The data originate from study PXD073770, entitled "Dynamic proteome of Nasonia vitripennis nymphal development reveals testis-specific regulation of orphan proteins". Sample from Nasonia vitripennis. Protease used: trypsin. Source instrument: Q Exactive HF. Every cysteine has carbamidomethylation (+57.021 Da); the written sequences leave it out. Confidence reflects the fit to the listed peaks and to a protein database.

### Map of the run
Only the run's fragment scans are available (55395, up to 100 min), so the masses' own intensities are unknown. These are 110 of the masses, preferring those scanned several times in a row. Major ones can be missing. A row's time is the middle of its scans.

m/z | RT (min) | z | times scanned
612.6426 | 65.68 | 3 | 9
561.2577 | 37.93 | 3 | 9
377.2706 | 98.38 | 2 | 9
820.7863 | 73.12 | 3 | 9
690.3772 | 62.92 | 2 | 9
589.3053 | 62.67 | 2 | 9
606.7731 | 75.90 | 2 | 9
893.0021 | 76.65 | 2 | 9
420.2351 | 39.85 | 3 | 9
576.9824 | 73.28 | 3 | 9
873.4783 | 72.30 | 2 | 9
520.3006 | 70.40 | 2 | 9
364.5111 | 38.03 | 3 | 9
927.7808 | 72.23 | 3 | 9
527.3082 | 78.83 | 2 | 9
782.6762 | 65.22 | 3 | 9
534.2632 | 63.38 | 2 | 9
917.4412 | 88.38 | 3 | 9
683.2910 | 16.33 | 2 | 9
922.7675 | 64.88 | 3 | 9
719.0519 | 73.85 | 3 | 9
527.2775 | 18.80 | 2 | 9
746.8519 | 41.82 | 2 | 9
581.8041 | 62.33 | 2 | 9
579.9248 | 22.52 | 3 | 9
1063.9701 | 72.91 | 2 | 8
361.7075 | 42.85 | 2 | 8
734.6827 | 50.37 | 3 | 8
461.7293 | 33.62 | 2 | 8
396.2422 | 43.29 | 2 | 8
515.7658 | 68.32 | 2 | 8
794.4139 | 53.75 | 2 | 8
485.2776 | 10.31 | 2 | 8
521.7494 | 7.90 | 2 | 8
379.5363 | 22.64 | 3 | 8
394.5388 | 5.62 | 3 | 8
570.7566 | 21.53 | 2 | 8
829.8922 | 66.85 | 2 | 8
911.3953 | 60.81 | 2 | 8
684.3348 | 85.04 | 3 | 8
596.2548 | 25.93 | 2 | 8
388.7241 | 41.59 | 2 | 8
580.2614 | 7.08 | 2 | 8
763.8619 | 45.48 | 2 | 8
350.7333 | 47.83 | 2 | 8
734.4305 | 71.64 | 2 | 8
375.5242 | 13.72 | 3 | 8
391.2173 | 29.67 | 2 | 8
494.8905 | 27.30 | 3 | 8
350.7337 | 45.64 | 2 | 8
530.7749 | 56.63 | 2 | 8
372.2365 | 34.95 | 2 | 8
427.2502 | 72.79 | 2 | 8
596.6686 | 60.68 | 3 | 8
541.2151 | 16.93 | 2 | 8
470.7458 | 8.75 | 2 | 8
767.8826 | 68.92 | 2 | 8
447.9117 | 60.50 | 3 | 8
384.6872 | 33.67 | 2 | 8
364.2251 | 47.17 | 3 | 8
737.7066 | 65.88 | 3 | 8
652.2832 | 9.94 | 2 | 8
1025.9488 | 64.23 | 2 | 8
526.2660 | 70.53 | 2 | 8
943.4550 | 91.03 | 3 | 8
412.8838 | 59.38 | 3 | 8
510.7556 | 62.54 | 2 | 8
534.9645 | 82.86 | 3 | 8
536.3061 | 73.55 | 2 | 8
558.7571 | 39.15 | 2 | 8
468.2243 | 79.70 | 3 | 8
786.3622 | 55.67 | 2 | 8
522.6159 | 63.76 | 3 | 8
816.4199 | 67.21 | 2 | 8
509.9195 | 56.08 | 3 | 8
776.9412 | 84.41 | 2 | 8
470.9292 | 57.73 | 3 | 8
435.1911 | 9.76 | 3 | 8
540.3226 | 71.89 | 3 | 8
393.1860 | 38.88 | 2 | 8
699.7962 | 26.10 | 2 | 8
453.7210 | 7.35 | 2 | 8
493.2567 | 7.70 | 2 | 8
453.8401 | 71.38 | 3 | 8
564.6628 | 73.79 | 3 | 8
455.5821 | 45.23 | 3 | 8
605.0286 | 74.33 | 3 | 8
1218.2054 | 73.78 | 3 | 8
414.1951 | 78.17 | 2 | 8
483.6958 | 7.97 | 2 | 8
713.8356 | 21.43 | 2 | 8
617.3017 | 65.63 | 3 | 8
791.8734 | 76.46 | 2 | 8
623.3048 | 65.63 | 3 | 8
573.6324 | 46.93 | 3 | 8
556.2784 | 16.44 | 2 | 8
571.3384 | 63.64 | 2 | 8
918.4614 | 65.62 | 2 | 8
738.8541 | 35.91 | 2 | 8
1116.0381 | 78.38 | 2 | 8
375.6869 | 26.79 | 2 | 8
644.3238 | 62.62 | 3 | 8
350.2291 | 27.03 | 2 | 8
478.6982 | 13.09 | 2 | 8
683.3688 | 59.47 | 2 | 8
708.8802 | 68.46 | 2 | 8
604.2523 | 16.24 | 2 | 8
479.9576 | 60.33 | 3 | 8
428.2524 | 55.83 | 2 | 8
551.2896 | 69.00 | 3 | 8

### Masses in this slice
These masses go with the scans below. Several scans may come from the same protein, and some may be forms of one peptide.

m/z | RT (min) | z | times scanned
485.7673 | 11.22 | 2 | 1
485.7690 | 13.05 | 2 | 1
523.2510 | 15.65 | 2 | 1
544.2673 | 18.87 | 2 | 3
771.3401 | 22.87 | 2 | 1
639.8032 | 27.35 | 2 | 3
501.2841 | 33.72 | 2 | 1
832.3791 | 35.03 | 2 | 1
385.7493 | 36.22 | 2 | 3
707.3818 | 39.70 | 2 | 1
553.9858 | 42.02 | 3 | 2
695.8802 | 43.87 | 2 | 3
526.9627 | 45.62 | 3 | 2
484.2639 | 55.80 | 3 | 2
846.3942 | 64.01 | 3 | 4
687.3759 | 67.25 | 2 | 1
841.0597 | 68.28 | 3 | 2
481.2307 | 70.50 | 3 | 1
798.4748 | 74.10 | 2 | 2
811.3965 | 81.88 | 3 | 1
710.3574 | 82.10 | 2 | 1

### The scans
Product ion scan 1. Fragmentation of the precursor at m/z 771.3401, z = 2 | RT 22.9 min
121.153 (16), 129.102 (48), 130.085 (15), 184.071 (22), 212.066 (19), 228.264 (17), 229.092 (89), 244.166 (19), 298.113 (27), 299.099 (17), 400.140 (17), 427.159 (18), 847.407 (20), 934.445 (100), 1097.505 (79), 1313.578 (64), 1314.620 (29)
Assignment: NNSEYSENESQLK (probable)
Protein: Enkurin domain-containing protein (A0A7M7H0S8)
Assigned peaks:
129.102	y1-H2O
130.085	y1-NH3
212.066	b2-NH3
229.092	b2
298.113	b3-H2O
299.099	b3-NH3
427.159	b4-H2O
847.407	y7
934.445	y8
1097.505	y9
1313.578	y11

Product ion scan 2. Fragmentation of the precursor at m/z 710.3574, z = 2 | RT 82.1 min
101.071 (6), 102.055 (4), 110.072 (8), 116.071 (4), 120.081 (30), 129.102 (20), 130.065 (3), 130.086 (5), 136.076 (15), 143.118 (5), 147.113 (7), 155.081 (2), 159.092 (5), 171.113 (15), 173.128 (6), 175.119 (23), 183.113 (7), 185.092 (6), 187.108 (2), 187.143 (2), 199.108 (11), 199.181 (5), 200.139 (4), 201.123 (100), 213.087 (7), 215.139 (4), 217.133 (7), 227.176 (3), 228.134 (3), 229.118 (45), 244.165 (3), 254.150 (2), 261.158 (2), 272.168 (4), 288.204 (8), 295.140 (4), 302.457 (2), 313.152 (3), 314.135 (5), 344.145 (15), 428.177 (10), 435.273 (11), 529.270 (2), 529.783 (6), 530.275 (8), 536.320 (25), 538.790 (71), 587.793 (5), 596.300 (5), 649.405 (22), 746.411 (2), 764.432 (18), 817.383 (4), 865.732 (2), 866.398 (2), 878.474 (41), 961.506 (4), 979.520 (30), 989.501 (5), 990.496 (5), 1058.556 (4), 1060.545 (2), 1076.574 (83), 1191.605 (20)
Assignment: DLDPTNDLTFLR (secure)
Protein: Dynein light chain roadblock (100117753, A0A7M7LTS1)
Assigned peaks:
120.081	imm F
171.113	internal PT-CO
175.119	y1
185.092	internal DP-CO
187.143	internal LT-CO
199.108	internal PT
201.123	a2
213.087	internal DP
215.139	internal LT
229.118	b2
261.158	internal FL
288.204	y2
295.140	internal PTN-H2O
313.152	internal PTN
314.135	internal DPT
344.145	b3
428.177	internal DPTN
435.273	y3
529.783	y9-H2O++
530.275	y9-NH3++
536.320	y4
538.790	y9++
587.793	y10-NH3++
596.300	y10++
649.405	y5
764.432	y6
878.474	y7
961.506	y8-H2O
979.520	y8
1058.556	y9-H2O
1076.574	y9
1191.605	y10

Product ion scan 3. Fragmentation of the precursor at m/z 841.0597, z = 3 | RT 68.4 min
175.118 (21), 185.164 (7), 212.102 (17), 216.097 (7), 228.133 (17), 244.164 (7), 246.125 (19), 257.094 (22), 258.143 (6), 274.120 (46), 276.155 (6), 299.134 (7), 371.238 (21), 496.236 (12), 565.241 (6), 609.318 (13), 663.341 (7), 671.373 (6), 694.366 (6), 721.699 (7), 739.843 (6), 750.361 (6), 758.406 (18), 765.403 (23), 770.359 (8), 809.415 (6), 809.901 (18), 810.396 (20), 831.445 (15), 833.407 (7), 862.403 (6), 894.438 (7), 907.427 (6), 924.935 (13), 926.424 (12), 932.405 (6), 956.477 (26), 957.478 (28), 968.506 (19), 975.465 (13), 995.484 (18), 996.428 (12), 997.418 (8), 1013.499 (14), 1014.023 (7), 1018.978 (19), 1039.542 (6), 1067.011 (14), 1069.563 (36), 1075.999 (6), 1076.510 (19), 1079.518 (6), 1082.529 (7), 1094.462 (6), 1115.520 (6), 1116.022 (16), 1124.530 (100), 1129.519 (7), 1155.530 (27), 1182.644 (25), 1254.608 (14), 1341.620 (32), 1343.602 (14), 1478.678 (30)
Assignment: LCPNSTGAEIHSVCTEAGMFAIR (secure)
Protein: 26S proteasome regulatory subunit 7 (100113655, A0A7M7G840)
Assigned peaks:
175.118	y1
212.102	internal PN
246.125	a2
274.120	b2
299.134	internal PNS
694.366	y6
739.843	y13++
765.403	y7
894.438	y8
924.935	y17++
975.465	y18++
995.484	y9
1018.978	y19++
1075.999	y20++
1115.520	y21-H2O++
1116.022	y21-NH3++
1124.530	y21++
1155.530	y10
1341.620	y12
1478.678	y13
Probably mixed in: LTTNALLNDQDLPVR [z=2] - y3 371.238, y8 956.477, y9 1069.563, y10 1182.644

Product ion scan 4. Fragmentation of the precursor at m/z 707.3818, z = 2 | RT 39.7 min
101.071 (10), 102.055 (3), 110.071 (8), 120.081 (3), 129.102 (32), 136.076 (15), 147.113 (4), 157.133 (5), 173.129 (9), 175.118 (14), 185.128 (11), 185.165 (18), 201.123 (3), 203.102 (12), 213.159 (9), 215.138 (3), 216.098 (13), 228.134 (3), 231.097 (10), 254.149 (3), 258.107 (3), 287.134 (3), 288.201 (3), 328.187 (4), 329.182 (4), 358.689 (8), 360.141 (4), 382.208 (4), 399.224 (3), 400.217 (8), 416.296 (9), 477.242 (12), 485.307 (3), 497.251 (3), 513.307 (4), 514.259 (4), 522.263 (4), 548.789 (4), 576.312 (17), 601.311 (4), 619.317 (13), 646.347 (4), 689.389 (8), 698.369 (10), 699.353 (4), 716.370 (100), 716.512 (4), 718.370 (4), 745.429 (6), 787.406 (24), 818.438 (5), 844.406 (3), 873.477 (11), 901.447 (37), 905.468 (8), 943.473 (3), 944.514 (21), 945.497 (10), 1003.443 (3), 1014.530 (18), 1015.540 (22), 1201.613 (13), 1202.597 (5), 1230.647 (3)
Assignment: LASQLNAPPPSYR (probable)
Protein: Enkurin domain-containing protein (A0A7M7H0S8)
Assigned peaks:
101.071	imm Q
136.076	imm Y
157.133	a2
175.118	y1
185.128	b2
216.098	internal SQ
228.134	internal LN
254.149	b3-H2O
287.134	internal ASQ
329.182	internal SQL
358.689	y6++
382.208	b4-H2O
400.217	b4
522.263	y4
601.311	y5-H2O
619.317	y5
698.369	p-H2O++
716.370	y6
787.406	y7
901.447	y8
1014.530	y9
1015.540	y9 M+1
Probably mixed in: TEELNKEVASNSELVQSSR [z=3] - b2 231.097, b3 360.141, y4 477.242, y5 576.312, y6 689.389, y7 818.438, b7 844.406, y8 905.468, b8 943.473

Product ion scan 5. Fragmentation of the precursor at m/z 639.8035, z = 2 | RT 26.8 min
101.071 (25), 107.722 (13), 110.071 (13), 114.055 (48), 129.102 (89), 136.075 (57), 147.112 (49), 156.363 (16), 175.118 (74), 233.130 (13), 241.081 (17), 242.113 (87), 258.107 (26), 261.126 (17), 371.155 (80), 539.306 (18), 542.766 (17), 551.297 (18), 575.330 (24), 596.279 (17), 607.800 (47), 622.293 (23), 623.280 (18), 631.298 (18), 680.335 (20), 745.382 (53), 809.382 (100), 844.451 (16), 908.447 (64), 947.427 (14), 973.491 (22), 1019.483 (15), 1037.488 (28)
Assignment: (ac)-AQEVEETM(ox)KR (secure)
Protein: Dynein light chain roadblock (100117753, A0A7M7LTS1)
Assigned peaks:
101.071	imm Q
114.055	b1
175.118	y1
242.113	b2
258.107	internal QE
371.155	b3
551.297	y4
607.800	p-CH4SO++
680.335	y5
745.382	y6-CH4SO
809.382	y6
844.451	y7-CH4SO
908.447	y7
973.491	y8-CH4SO
1019.483	y8-H2O
1037.488	y8

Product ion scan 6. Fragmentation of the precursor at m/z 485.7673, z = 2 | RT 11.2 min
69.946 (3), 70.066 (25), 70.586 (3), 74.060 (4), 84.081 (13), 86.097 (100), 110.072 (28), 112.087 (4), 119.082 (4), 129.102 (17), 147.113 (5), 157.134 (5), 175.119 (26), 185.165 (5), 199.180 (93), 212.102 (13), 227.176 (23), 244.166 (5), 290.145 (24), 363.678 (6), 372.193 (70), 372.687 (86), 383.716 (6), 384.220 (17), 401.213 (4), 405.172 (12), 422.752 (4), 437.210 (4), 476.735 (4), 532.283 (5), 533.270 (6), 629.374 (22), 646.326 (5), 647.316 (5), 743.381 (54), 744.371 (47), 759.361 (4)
Assignment: LLPDANATR (uncertain)
Protein: SAP domain-containing protein (A0A7M7QJX9), if the peptide is right
Assigned peaks:
70.066	imm P
74.060	imm T
86.097	imm L/I
112.087	imm R-NH3
175.119	y1
199.180	a2
227.176	b2
363.678	y7-H2O++
372.687	y7++
532.283	y5
647.316	y6
744.371	y7

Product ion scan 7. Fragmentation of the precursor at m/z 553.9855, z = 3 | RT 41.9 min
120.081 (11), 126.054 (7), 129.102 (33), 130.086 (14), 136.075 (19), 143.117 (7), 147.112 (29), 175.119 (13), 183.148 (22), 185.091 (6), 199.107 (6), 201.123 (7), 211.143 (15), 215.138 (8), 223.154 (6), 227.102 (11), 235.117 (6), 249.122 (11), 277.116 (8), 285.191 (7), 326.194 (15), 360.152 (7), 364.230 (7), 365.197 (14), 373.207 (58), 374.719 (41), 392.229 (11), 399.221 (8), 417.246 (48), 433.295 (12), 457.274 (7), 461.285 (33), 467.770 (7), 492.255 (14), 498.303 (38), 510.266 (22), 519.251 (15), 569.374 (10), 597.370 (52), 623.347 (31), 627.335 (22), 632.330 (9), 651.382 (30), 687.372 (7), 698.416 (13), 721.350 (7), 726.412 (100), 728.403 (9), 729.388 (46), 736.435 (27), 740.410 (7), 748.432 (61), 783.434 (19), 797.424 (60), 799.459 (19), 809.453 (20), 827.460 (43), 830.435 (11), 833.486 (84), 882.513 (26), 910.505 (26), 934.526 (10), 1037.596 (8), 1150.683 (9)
Assignment: LREVVETPLLHPEK (secure)
Protein: 26S proteasome regulatory subunit 7 (100113655, A0A7M7G840)
Assigned peaks:
129.102	y1-H2O
130.086	y1-NH3
147.112	y1
183.148	internal PL-CO
199.107	internal TP
211.143	internal PL
227.102	internal PE
235.117	internal HP
373.207	y3
417.246	y7++
461.285	internal PLLH
467.770	y8++
492.255	y4-H2O
498.303	b4
510.266	y4
569.374	a5
597.370	b5
623.347	y5
687.372	y12-NH3++
698.416	a6
726.412	b6
736.435	y6
809.453	b7-H2O
827.460	b7
833.486	y7
934.526	y8
1037.596	b9
1150.683	b10
Probably mixed in: QRPSTGIGLPPPPGGVK [z=3] - y5 457.274, y7 651.382, y8 748.432, b8 797.424, b9 910.505

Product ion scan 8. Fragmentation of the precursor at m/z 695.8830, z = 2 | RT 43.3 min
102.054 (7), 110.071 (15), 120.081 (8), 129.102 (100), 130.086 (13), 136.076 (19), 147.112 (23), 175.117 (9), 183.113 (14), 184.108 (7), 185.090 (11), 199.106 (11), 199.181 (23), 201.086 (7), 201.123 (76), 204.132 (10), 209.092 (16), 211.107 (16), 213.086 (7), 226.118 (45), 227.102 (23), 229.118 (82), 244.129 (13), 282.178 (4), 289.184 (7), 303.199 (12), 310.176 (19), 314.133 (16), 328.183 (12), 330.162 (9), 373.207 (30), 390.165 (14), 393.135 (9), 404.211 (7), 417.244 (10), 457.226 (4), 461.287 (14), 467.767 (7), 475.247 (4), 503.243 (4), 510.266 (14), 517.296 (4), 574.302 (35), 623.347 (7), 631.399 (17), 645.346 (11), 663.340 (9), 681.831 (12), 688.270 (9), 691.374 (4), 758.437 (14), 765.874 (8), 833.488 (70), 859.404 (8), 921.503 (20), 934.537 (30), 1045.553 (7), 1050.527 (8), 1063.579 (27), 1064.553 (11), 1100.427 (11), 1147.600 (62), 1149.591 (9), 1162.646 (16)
Compared with scan 7, this peptide measures about 269.18 Da lighter. Shared peaks include scan 7's y1, y3, y4, y5, y7, y7++, y8 and y8++. Shifted by that mass: scan 7's b4 to 229.118 (b2 here), b5 to 328.183 (b3 here), b6 to 457.226 (b4 here).
Assignment: EVVETPLLHPEK (secure)
Protein: 26S proteasome regulatory subunit 7 (100113655, A0A7M7G840)
Assigned peaks:
102.054	a1
110.071	imm H
129.102	y1-H2O
130.086	y1-NH3
147.112	y1
199.106	internal TP
201.123	a2
209.092	internal PE-H2O
211.107	b2-H2O
227.102	internal PE
229.118	b2
310.176	b3-H2O
328.183	b3
330.162	internal VET
373.207	y3
417.244	y7++
457.226	b4
461.287	internal PLLH
467.767	y8++
510.266	y4
623.347	y5
833.488	y7
934.537	y8
1045.553	y9-H2O
1063.579	y9
1162.646	y10

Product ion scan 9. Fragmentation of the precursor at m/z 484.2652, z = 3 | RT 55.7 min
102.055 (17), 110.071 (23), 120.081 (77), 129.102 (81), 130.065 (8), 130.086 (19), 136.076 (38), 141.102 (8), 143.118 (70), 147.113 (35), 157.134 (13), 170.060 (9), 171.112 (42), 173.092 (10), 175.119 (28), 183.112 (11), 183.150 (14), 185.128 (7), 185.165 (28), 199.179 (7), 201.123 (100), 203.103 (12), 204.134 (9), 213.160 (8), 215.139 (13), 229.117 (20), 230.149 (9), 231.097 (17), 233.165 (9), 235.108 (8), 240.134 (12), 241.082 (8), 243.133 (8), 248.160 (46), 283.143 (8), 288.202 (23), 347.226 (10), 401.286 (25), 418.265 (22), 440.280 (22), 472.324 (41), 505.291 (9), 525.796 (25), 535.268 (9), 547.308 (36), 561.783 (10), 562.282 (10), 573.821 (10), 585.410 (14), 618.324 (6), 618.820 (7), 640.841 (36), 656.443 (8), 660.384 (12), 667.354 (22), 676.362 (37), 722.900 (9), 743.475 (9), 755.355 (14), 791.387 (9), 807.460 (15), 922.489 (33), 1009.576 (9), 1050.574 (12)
Assignment: VATEKDFLEAVTK (secure)
Protein: 26S proteasome regulatory subunit 7 (100113655, A0A7M7G840)
Assigned peaks:
102.055	imm E
120.081	imm F
129.102	y1-H2O
130.086	y1-NH3
143.118	a2
147.113	y1
171.112	b2
173.092	internal AT
201.123	y4-NH3++
203.103	internal TE-CO
215.139	internal LE-CO
230.149	y2-H2O
231.097	internal TE
243.133	internal LE
248.160	y2
347.226	y3
418.265	y4
525.796	y9++
547.308	y5
640.841	y11++
660.384	y6
667.354	y12-H2O++
676.362	y12++
791.387	b7
807.460	y7
922.489	y8
1050.574	y9

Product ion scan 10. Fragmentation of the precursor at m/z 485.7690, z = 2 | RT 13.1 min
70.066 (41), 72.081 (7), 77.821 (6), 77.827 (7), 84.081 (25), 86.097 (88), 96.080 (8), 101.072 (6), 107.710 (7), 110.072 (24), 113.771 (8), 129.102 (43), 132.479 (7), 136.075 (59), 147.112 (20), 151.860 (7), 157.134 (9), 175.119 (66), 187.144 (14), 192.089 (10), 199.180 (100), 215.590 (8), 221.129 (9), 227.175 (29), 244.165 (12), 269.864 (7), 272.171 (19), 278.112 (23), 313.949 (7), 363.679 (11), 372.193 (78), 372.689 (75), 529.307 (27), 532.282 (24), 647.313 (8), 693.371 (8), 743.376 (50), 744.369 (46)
Assignment: LLPDANATR (favoured)
Protein: SAP domain-containing protein (A0A7M7QJX9), if the peptide is right
Assigned peaks:
70.066	imm P
86.097	imm L/I
175.119	y1
199.180	a2
227.175	b2
363.679	y7-H2O++
372.689	y7++
532.282	y5
647.313	y6
744.369	y7

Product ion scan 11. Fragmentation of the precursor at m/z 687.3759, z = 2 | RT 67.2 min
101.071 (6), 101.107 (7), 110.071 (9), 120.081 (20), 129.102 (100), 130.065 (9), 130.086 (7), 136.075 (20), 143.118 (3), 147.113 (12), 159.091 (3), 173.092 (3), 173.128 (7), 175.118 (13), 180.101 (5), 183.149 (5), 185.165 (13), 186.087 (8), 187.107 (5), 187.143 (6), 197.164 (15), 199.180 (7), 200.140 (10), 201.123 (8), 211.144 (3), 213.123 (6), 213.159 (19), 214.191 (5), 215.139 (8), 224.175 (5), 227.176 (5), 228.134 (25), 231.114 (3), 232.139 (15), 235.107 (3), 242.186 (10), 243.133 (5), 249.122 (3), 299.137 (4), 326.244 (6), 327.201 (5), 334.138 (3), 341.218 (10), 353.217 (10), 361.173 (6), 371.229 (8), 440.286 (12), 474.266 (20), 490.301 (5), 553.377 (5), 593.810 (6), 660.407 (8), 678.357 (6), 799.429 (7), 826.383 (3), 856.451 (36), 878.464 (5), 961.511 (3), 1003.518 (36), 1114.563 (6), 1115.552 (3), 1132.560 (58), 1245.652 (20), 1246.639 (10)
Assignment: KIEFGLPDLEGR (secure)
Protein: 26S proteasome regulatory subunit 7 (100113655, A0A7M7G840)
Assigned peaks:
101.107	a1
120.081	imm F
175.118	y1
183.149	internal LP-CO
211.144	internal LP
214.191	a2
215.139	internal IE-CO
224.175	b2-H2O
232.139	y2
242.186	b2
243.133	internal IE
334.138	internal EFG
353.217	b3-H2O
371.229	b3
474.266	y4
799.429	y7
856.451	y8
1003.518	y9
1132.560	y10
1245.652	y11

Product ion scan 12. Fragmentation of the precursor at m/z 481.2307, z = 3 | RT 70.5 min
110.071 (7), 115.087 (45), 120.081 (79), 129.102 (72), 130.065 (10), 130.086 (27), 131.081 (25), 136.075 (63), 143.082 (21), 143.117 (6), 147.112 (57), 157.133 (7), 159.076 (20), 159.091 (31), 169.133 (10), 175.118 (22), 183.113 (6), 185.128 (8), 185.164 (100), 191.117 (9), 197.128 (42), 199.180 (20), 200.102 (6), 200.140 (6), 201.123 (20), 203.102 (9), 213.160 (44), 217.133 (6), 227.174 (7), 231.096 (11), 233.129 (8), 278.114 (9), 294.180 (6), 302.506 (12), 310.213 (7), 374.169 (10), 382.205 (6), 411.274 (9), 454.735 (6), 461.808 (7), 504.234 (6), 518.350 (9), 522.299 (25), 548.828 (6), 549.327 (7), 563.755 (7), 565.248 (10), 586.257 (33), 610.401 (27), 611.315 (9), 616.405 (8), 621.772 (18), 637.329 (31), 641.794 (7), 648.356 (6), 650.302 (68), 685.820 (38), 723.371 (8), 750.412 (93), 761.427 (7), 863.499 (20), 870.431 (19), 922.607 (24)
Assignment: unidentified

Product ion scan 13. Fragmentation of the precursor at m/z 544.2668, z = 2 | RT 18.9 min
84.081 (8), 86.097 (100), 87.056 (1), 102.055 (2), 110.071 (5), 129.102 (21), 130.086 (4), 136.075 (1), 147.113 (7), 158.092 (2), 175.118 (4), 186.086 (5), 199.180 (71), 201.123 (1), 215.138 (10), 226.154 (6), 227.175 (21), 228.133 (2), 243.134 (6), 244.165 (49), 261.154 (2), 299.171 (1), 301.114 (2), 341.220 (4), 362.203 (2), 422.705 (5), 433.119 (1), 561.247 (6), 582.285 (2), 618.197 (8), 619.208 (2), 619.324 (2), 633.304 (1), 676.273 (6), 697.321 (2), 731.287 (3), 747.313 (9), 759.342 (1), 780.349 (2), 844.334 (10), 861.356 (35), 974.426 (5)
Assignment: IINADSDDPK (secure)
Protein: 26S proteasome regulatory subunit 7 (100113655, A0A7M7G840)
Assigned peaks:
84.081	imm K-NH3
86.097	imm L/I
87.056	imm N
129.102	y1-H2O
130.086	y1-NH3
147.113	y1
158.092	internal NA-CO
186.086	internal NA
199.180	a2
226.154	y2-H2O
227.175	b2
228.133	internal IN
244.165	y2
299.171	internal INA
301.114	internal NAD
341.220	b3
433.119	internal DSDD
561.247	y5
676.273	y6
747.313	y7
844.334	y8-NH3
861.356	y8

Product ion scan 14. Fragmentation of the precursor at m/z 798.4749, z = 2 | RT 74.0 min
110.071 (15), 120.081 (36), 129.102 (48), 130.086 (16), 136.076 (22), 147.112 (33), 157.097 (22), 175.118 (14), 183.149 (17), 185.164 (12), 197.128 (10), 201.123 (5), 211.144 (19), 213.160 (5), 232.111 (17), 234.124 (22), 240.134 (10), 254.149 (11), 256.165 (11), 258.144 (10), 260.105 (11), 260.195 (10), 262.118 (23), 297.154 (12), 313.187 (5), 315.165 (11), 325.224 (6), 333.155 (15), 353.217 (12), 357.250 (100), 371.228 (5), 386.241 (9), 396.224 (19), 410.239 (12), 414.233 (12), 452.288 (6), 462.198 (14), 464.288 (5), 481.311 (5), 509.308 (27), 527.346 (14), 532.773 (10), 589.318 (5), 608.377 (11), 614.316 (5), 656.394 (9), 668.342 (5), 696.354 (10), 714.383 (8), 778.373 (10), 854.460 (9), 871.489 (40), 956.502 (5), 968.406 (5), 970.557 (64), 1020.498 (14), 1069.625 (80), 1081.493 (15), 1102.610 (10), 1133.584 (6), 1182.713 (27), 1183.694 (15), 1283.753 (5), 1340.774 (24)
Assignment: GVVGTIVVNTEGIPIK (secure)
Protein: Dynein light chain roadblock (100117753, A0A7M7LTS1)
Assigned peaks:
129.102	a2
130.086	y1-NH3
147.112	y1
157.097	b2
183.149	internal IP-CO
185.164	internal IV-CO
211.144	internal IP
213.160	internal IV
240.134	internal VGT-H2O
256.165	b3
258.144	internal VGT
260.195	y2
297.154	internal VNT-H2O
313.187	b4
315.165	internal VNT
357.250	y3
371.228	internal VGTI
386.241	a5
396.224	b5-H2O
414.233	b5
509.308	b6-H2O
608.377	b7-H2O
656.394	y6
854.460	y8-NH3
871.489	y8
970.557	y9
1069.625	y10
1182.713	y11
1283.753	y12
1340.774	y13

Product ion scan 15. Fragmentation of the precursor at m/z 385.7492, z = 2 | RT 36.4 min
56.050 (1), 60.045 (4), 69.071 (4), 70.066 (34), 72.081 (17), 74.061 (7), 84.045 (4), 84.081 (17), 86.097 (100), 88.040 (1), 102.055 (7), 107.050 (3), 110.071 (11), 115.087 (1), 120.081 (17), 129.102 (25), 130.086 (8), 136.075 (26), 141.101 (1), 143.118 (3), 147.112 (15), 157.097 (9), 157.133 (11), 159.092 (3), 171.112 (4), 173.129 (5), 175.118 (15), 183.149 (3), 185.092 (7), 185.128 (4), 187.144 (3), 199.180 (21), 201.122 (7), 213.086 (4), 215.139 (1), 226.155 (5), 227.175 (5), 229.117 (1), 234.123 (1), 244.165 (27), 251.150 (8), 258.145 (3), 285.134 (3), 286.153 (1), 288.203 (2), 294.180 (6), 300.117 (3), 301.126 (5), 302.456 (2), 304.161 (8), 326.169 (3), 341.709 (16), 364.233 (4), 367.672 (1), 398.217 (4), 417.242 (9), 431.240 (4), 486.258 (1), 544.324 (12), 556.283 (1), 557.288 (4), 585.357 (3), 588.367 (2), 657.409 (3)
Assignment: unassigned

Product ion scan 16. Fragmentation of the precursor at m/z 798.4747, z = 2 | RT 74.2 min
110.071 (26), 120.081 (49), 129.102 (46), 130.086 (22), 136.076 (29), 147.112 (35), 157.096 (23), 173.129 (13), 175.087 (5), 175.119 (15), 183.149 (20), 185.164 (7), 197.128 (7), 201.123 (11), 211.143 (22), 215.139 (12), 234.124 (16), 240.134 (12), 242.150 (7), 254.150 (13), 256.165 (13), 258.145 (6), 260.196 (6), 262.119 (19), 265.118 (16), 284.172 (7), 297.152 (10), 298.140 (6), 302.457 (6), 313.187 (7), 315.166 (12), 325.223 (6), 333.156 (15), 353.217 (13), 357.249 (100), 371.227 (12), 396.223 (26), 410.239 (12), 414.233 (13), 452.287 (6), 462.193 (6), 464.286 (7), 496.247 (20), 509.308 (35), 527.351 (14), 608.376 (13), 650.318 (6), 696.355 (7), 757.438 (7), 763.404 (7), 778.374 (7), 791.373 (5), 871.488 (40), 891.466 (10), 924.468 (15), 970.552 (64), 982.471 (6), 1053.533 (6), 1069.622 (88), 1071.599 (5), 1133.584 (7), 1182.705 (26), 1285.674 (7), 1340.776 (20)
Same precursor as scan 14 and at about the same time. Shared peaks include that scan's y1, y2, y3, y8, y9, y10, y11 and y13.
Assignment: GVVGTIVVNTEGIPIK (secure)
Protein: Dynein light chain roadblock (100117753, A0A7M7LTS1)
Assigned peaks:
129.102	a2
130.086	y1-NH3
147.112	y1
157.096	b2
183.149	internal IP-CO
197.128	internal TI-H2O
211.143	internal IP
215.139	internal TI
240.134	internal VGT-H2O
256.165	b3
258.145	internal VGT
260.196	y2
297.152	internal VNT-H2O
313.187	b4
315.166	internal VNT
357.249	y3
371.227	internal VGTI
396.223	b5-H2O
414.233	b5
509.308	b6-H2O
527.351	y5
608.376	b7-H2O
757.438	y7
871.488	y8
970.552	y9
1069.622	y10
1182.705	y11
1340.776	y13

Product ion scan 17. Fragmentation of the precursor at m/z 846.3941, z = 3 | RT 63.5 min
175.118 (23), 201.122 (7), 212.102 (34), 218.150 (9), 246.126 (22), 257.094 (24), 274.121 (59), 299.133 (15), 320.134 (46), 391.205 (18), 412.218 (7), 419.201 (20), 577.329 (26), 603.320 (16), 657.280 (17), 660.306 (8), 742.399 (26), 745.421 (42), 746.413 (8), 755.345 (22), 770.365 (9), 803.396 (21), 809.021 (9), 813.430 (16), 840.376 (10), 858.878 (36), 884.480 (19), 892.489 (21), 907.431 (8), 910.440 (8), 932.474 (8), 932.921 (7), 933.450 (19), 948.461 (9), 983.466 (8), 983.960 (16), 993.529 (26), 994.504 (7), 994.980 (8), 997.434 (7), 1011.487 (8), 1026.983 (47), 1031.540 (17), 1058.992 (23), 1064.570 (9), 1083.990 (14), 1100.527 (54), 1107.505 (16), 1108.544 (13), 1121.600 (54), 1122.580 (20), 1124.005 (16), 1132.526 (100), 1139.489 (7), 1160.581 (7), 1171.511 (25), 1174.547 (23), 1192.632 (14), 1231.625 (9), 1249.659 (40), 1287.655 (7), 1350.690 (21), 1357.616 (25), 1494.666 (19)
Compared with scan 3, this peptide measures about 16.00 Da heavier. The peaks in common include that scan's b2 and y1. Moved by the same mass: that scan's y8 to 910.440, y9 to 1011.487, y10 to 1171.511, y12 to 1357.616, y13 to 1494.666.
Assignment: LCPNSTGAEIHSVCTEAGM(ox)FAIR (secure)
Protein: 26S proteasome regulatory subunit 7 (100113655, A0A7M7G840)
Assigned peaks:
175.118	y1
246.126	a2
274.121	b2
299.133	internal PNS
391.205	y7++
755.345	y21+++
840.376	p-H2O+++
910.440	y8
932.921	y17++
983.466	y18++
983.960	y18++ M+1
1011.487	y9
1026.983	y19++
1083.990	y20++
1100.527	y21-CH4SO++
1124.005	y21-NH3++
1132.526	y21++
1171.511	y10
1357.616	y12
1494.666	y13

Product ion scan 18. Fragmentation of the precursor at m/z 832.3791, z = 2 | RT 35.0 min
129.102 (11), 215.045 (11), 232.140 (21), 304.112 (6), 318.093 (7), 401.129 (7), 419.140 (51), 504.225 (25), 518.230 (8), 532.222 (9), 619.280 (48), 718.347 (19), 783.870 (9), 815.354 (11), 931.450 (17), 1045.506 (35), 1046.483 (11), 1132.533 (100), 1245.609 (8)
Assignment: TSDDISNVNVTNGDGR (secure)
Protein: Enkurin domain-containing protein (A0A7M7H0S8)
Assigned peaks:
232.140	y2
304.112	b3
318.093	internal SDD
401.129	b4-H2O
419.140	b4
518.230	y5
532.222	b5
619.280	y6
718.347	y7
815.354	b8-NH3
931.450	y9
1045.506	y10
1132.533	y11
1245.609	y12

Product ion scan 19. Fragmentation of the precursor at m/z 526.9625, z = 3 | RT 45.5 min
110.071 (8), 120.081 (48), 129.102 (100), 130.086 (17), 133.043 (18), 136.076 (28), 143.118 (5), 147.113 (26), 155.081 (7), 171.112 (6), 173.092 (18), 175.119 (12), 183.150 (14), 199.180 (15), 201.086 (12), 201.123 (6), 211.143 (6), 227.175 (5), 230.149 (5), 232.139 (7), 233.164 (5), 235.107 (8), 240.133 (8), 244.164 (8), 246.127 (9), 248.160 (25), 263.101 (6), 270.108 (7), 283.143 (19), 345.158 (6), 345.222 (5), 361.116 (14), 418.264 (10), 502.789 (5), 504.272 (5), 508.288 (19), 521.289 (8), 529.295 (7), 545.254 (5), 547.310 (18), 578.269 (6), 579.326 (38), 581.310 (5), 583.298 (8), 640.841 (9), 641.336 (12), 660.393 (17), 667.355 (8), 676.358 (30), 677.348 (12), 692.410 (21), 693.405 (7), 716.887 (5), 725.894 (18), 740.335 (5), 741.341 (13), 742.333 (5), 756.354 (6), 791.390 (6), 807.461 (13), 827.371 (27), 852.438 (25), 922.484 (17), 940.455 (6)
Compared with scan 9, this peptide measures about 128.09 Da heavier. Shared peaks include that scan's y2, y4, y5, y6, y7, y8, y11++ and y12++.
Assignment: KVATEKDFLEAVTK (secure)
Protein: 26S proteasome regulatory subunit 7 (100113655, A0A7M7G840)
Assigned peaks:
120.081	imm F
129.102	y1-H2O
130.086	y1-NH3
147.113	y1
201.123	y4-NH3++
211.143	b2-NH3
230.149	y2-H2O
248.160	y2
418.264	y4
521.289	p-NH3+++
529.295	b5
547.310	y5
581.310	b10++
640.841	y11++
660.393	y6
667.355	y12-H2O++
676.358	y12++
716.887	b13++
725.894	y13++
807.461	y7
922.484	y8

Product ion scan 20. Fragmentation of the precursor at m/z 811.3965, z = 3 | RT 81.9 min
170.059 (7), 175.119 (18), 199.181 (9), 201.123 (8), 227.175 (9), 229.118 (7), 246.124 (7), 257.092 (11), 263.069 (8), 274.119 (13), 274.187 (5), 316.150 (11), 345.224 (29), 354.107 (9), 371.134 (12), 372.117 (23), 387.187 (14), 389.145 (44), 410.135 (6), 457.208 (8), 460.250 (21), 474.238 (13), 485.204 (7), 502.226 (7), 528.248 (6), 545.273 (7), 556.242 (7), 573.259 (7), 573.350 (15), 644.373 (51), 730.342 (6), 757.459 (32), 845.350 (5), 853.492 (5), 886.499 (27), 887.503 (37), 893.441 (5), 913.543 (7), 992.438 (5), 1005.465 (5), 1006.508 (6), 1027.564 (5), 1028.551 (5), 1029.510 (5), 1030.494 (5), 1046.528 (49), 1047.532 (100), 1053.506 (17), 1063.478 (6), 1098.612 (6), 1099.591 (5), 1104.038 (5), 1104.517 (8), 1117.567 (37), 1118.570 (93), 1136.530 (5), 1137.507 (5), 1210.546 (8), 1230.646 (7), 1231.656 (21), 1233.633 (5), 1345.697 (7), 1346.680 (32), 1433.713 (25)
Assignment: unknown
Several fragments fit a peptide of similar m/z: WSDLACEIALDAVR [z=2] - y1 175.119, b2 274.119, y2 274.187, y3 345.224, b3 389.145, y4 460.250, b4 502.226, y6 644.373, y7 757.459, y8 886.499, y9 1046.528, y10 1117.567, y11 1230.646

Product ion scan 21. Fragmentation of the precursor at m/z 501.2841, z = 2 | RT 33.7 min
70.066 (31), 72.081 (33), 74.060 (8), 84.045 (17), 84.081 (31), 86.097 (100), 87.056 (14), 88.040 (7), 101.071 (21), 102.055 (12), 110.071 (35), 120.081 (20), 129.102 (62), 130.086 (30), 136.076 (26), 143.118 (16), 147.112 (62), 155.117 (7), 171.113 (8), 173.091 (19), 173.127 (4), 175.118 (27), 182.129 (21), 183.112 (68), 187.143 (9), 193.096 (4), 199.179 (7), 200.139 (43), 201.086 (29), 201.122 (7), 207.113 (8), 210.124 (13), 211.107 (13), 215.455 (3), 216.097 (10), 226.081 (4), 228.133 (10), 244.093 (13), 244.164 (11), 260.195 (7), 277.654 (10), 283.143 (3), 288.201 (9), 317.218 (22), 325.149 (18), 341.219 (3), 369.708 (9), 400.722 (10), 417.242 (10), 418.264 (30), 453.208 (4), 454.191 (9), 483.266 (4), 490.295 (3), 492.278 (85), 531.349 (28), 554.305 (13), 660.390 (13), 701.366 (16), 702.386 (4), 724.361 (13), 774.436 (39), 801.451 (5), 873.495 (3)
Assignment: QVNELTGIK (secure)
Protein: 26S proteasome regulatory subunit 7 (100113655, A0A7M7G840)
Assigned peaks:
72.081	imm V
74.060	imm T
84.045	imm E-H2O
84.081	imm K-NH3
86.097	imm L/I
87.056	imm N
101.071	a1
102.055	imm E
129.102	y1-H2O
130.086	y1-NH3
143.118	internal GI-CO
147.112	y1
171.113	internal GI
200.139	a2
201.122	y4-NH3++
210.124	b2-H2O
211.107	b2-NH3
216.097	internal NE-CO
226.081	internal NE-H2O
228.133	b2
244.093	internal NE
260.195	y2
317.218	y3
325.149	b3-NH3
418.264	y4
453.208	b4-H2O
454.191	b4-NH3
492.278	p-H2O++
531.349	y5
660.390	y6
724.361	b7-H2O
774.436	y7
873.495	y8

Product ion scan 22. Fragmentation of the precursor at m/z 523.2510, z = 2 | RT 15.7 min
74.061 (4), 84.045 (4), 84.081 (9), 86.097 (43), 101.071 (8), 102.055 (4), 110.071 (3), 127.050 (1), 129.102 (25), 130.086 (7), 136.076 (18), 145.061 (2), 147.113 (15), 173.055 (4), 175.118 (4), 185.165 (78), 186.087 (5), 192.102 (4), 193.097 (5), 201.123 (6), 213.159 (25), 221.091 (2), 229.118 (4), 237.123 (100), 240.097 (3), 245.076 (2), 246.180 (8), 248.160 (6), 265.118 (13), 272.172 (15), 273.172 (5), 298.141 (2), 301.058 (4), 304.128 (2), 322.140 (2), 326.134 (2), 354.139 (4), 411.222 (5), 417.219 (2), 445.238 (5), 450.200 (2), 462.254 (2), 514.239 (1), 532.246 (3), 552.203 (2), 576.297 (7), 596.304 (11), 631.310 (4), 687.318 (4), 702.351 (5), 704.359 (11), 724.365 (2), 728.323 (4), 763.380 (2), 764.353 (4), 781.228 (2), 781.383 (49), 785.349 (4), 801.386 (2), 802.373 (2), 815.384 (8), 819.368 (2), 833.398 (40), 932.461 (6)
Assignment: TYGQGQYTK (secure)
Protein: 26S proteasome regulatory subunit 7 (100113655, A0A7M7G840)
Assigned peaks:
74.061	a1
84.045	imm Q-NH3
84.081	imm K-NH3
101.071	imm Q
129.102	y1-H2O
130.086	y1-NH3
136.076	imm Y
147.113	y1
237.123	a2
248.160	y2
265.118	b2
304.128	b3-H2O
322.140	b3
411.222	y3
450.200	b4
596.304	y5
724.365	y6
763.380	y7-H2O
764.353	y7-NH3
781.383	y7
Probably mixed in: LVEQNSEVK [z=2] - b2 213.159, y2 246.180, y4 462.254, y5 576.297, y6 704.359, y7 833.398

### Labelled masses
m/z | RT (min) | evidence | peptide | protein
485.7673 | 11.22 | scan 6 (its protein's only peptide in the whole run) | LLPDANATR (only a guess) | SAP domain-containing protein (A0A7M7QJX9), if the peptide is right (rests on one peptide)
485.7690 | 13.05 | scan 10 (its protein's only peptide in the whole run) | LLPDANATR (uncertain) | SAP domain-containing protein (A0A7M7QJX9), if the peptide is right (rests on one peptide)
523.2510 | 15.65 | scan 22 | TYGQGQYTK | 26S proteasome regulatory subunit 7 (A0A7M7G840)
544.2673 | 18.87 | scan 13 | IINADSDDPK | 26S proteasome regulatory subunit 7 (A0A7M7G840)
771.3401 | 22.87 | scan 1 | NNSEYSENESQLK | Enkurin domain-containing protein (A0A7M7H0S8)
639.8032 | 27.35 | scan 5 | (ac)-AQEVEETM(ox)KR | Dynein light chain roadblock (A0A7M7LTS1)
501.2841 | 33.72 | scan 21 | QVNELTGIK | 26S proteasome regulatory subunit 7 (A0A7M7G840)
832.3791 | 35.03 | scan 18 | TSDDISNVNVTNGDGR | Enkurin domain-containing protein (A0A7M7H0S8)
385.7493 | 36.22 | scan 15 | unlabelled | -
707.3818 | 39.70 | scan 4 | LASQLNAPPPSYR | Enkurin domain-containing protein (A0A7M7H0S8)
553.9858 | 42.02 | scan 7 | LREVVETPLLHPEK | 26S proteasome regulatory subunit 7 (A0A7M7G840)
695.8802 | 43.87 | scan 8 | EVVETPLLHPEK | 26S proteasome regulatory subunit 7 (A0A7M7G840)
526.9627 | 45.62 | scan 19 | KVATEKDFLEAVTK | 26S proteasome regulatory subunit 7 (A0A7M7G840)
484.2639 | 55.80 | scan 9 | VATEKDFLEAVTK | 26S proteasome regulatory subunit 7 (A0A7M7G840)
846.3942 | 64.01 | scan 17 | LCPNSTGAEIHSVCTEAGM(ox)FAIR | 26S proteasome regulatory subunit 7 (A0A7M7G840)
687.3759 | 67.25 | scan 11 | KIEFGLPDLEGR | 26S proteasome regulatory subunit 7 (A0A7M7G840)
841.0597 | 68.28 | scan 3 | LCPNSTGAEIHSVCTEAGMFAIR | 26S proteasome regulatory subunit 7 (A0A7M7G840)
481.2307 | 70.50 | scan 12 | unlabelled | -
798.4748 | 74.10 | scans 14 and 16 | GVVGTIVVNTEGIPIK | Dynein light chain roadblock (A0A7M7LTS1)
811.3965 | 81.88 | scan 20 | unlabelled | -
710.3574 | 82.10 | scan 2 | DLDPTNDLTFLR | Dynein light chain roadblock (A0A7M7LTS1)

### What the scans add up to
- Scans 1, 4 and 18: 3 peptides of Enkurin domain-containing protein (A0A7M7H0S8). These scans cover residues 61-76, 184-196 and 207-219 of its 323 residues.
- Scans 2, 5, 14 and 16: 3 peptides of Dynein light chain roadblock (100117753, A0A7M7LTS1). These scans cover residues 2-11, 17-32 and 60-71 of its 97 residues.
- Scans 3, 7, 8, 9, 11, 13, 17, 19, 21 and 22: 9 peptides of 26S proteasome regulatory subunit 7 (100113655, A0A7M7G840). These scans cover residues 36-44, 59-67, 102-111, 188-201, 341-352, 377-399 and 403-416 of its 434 residues.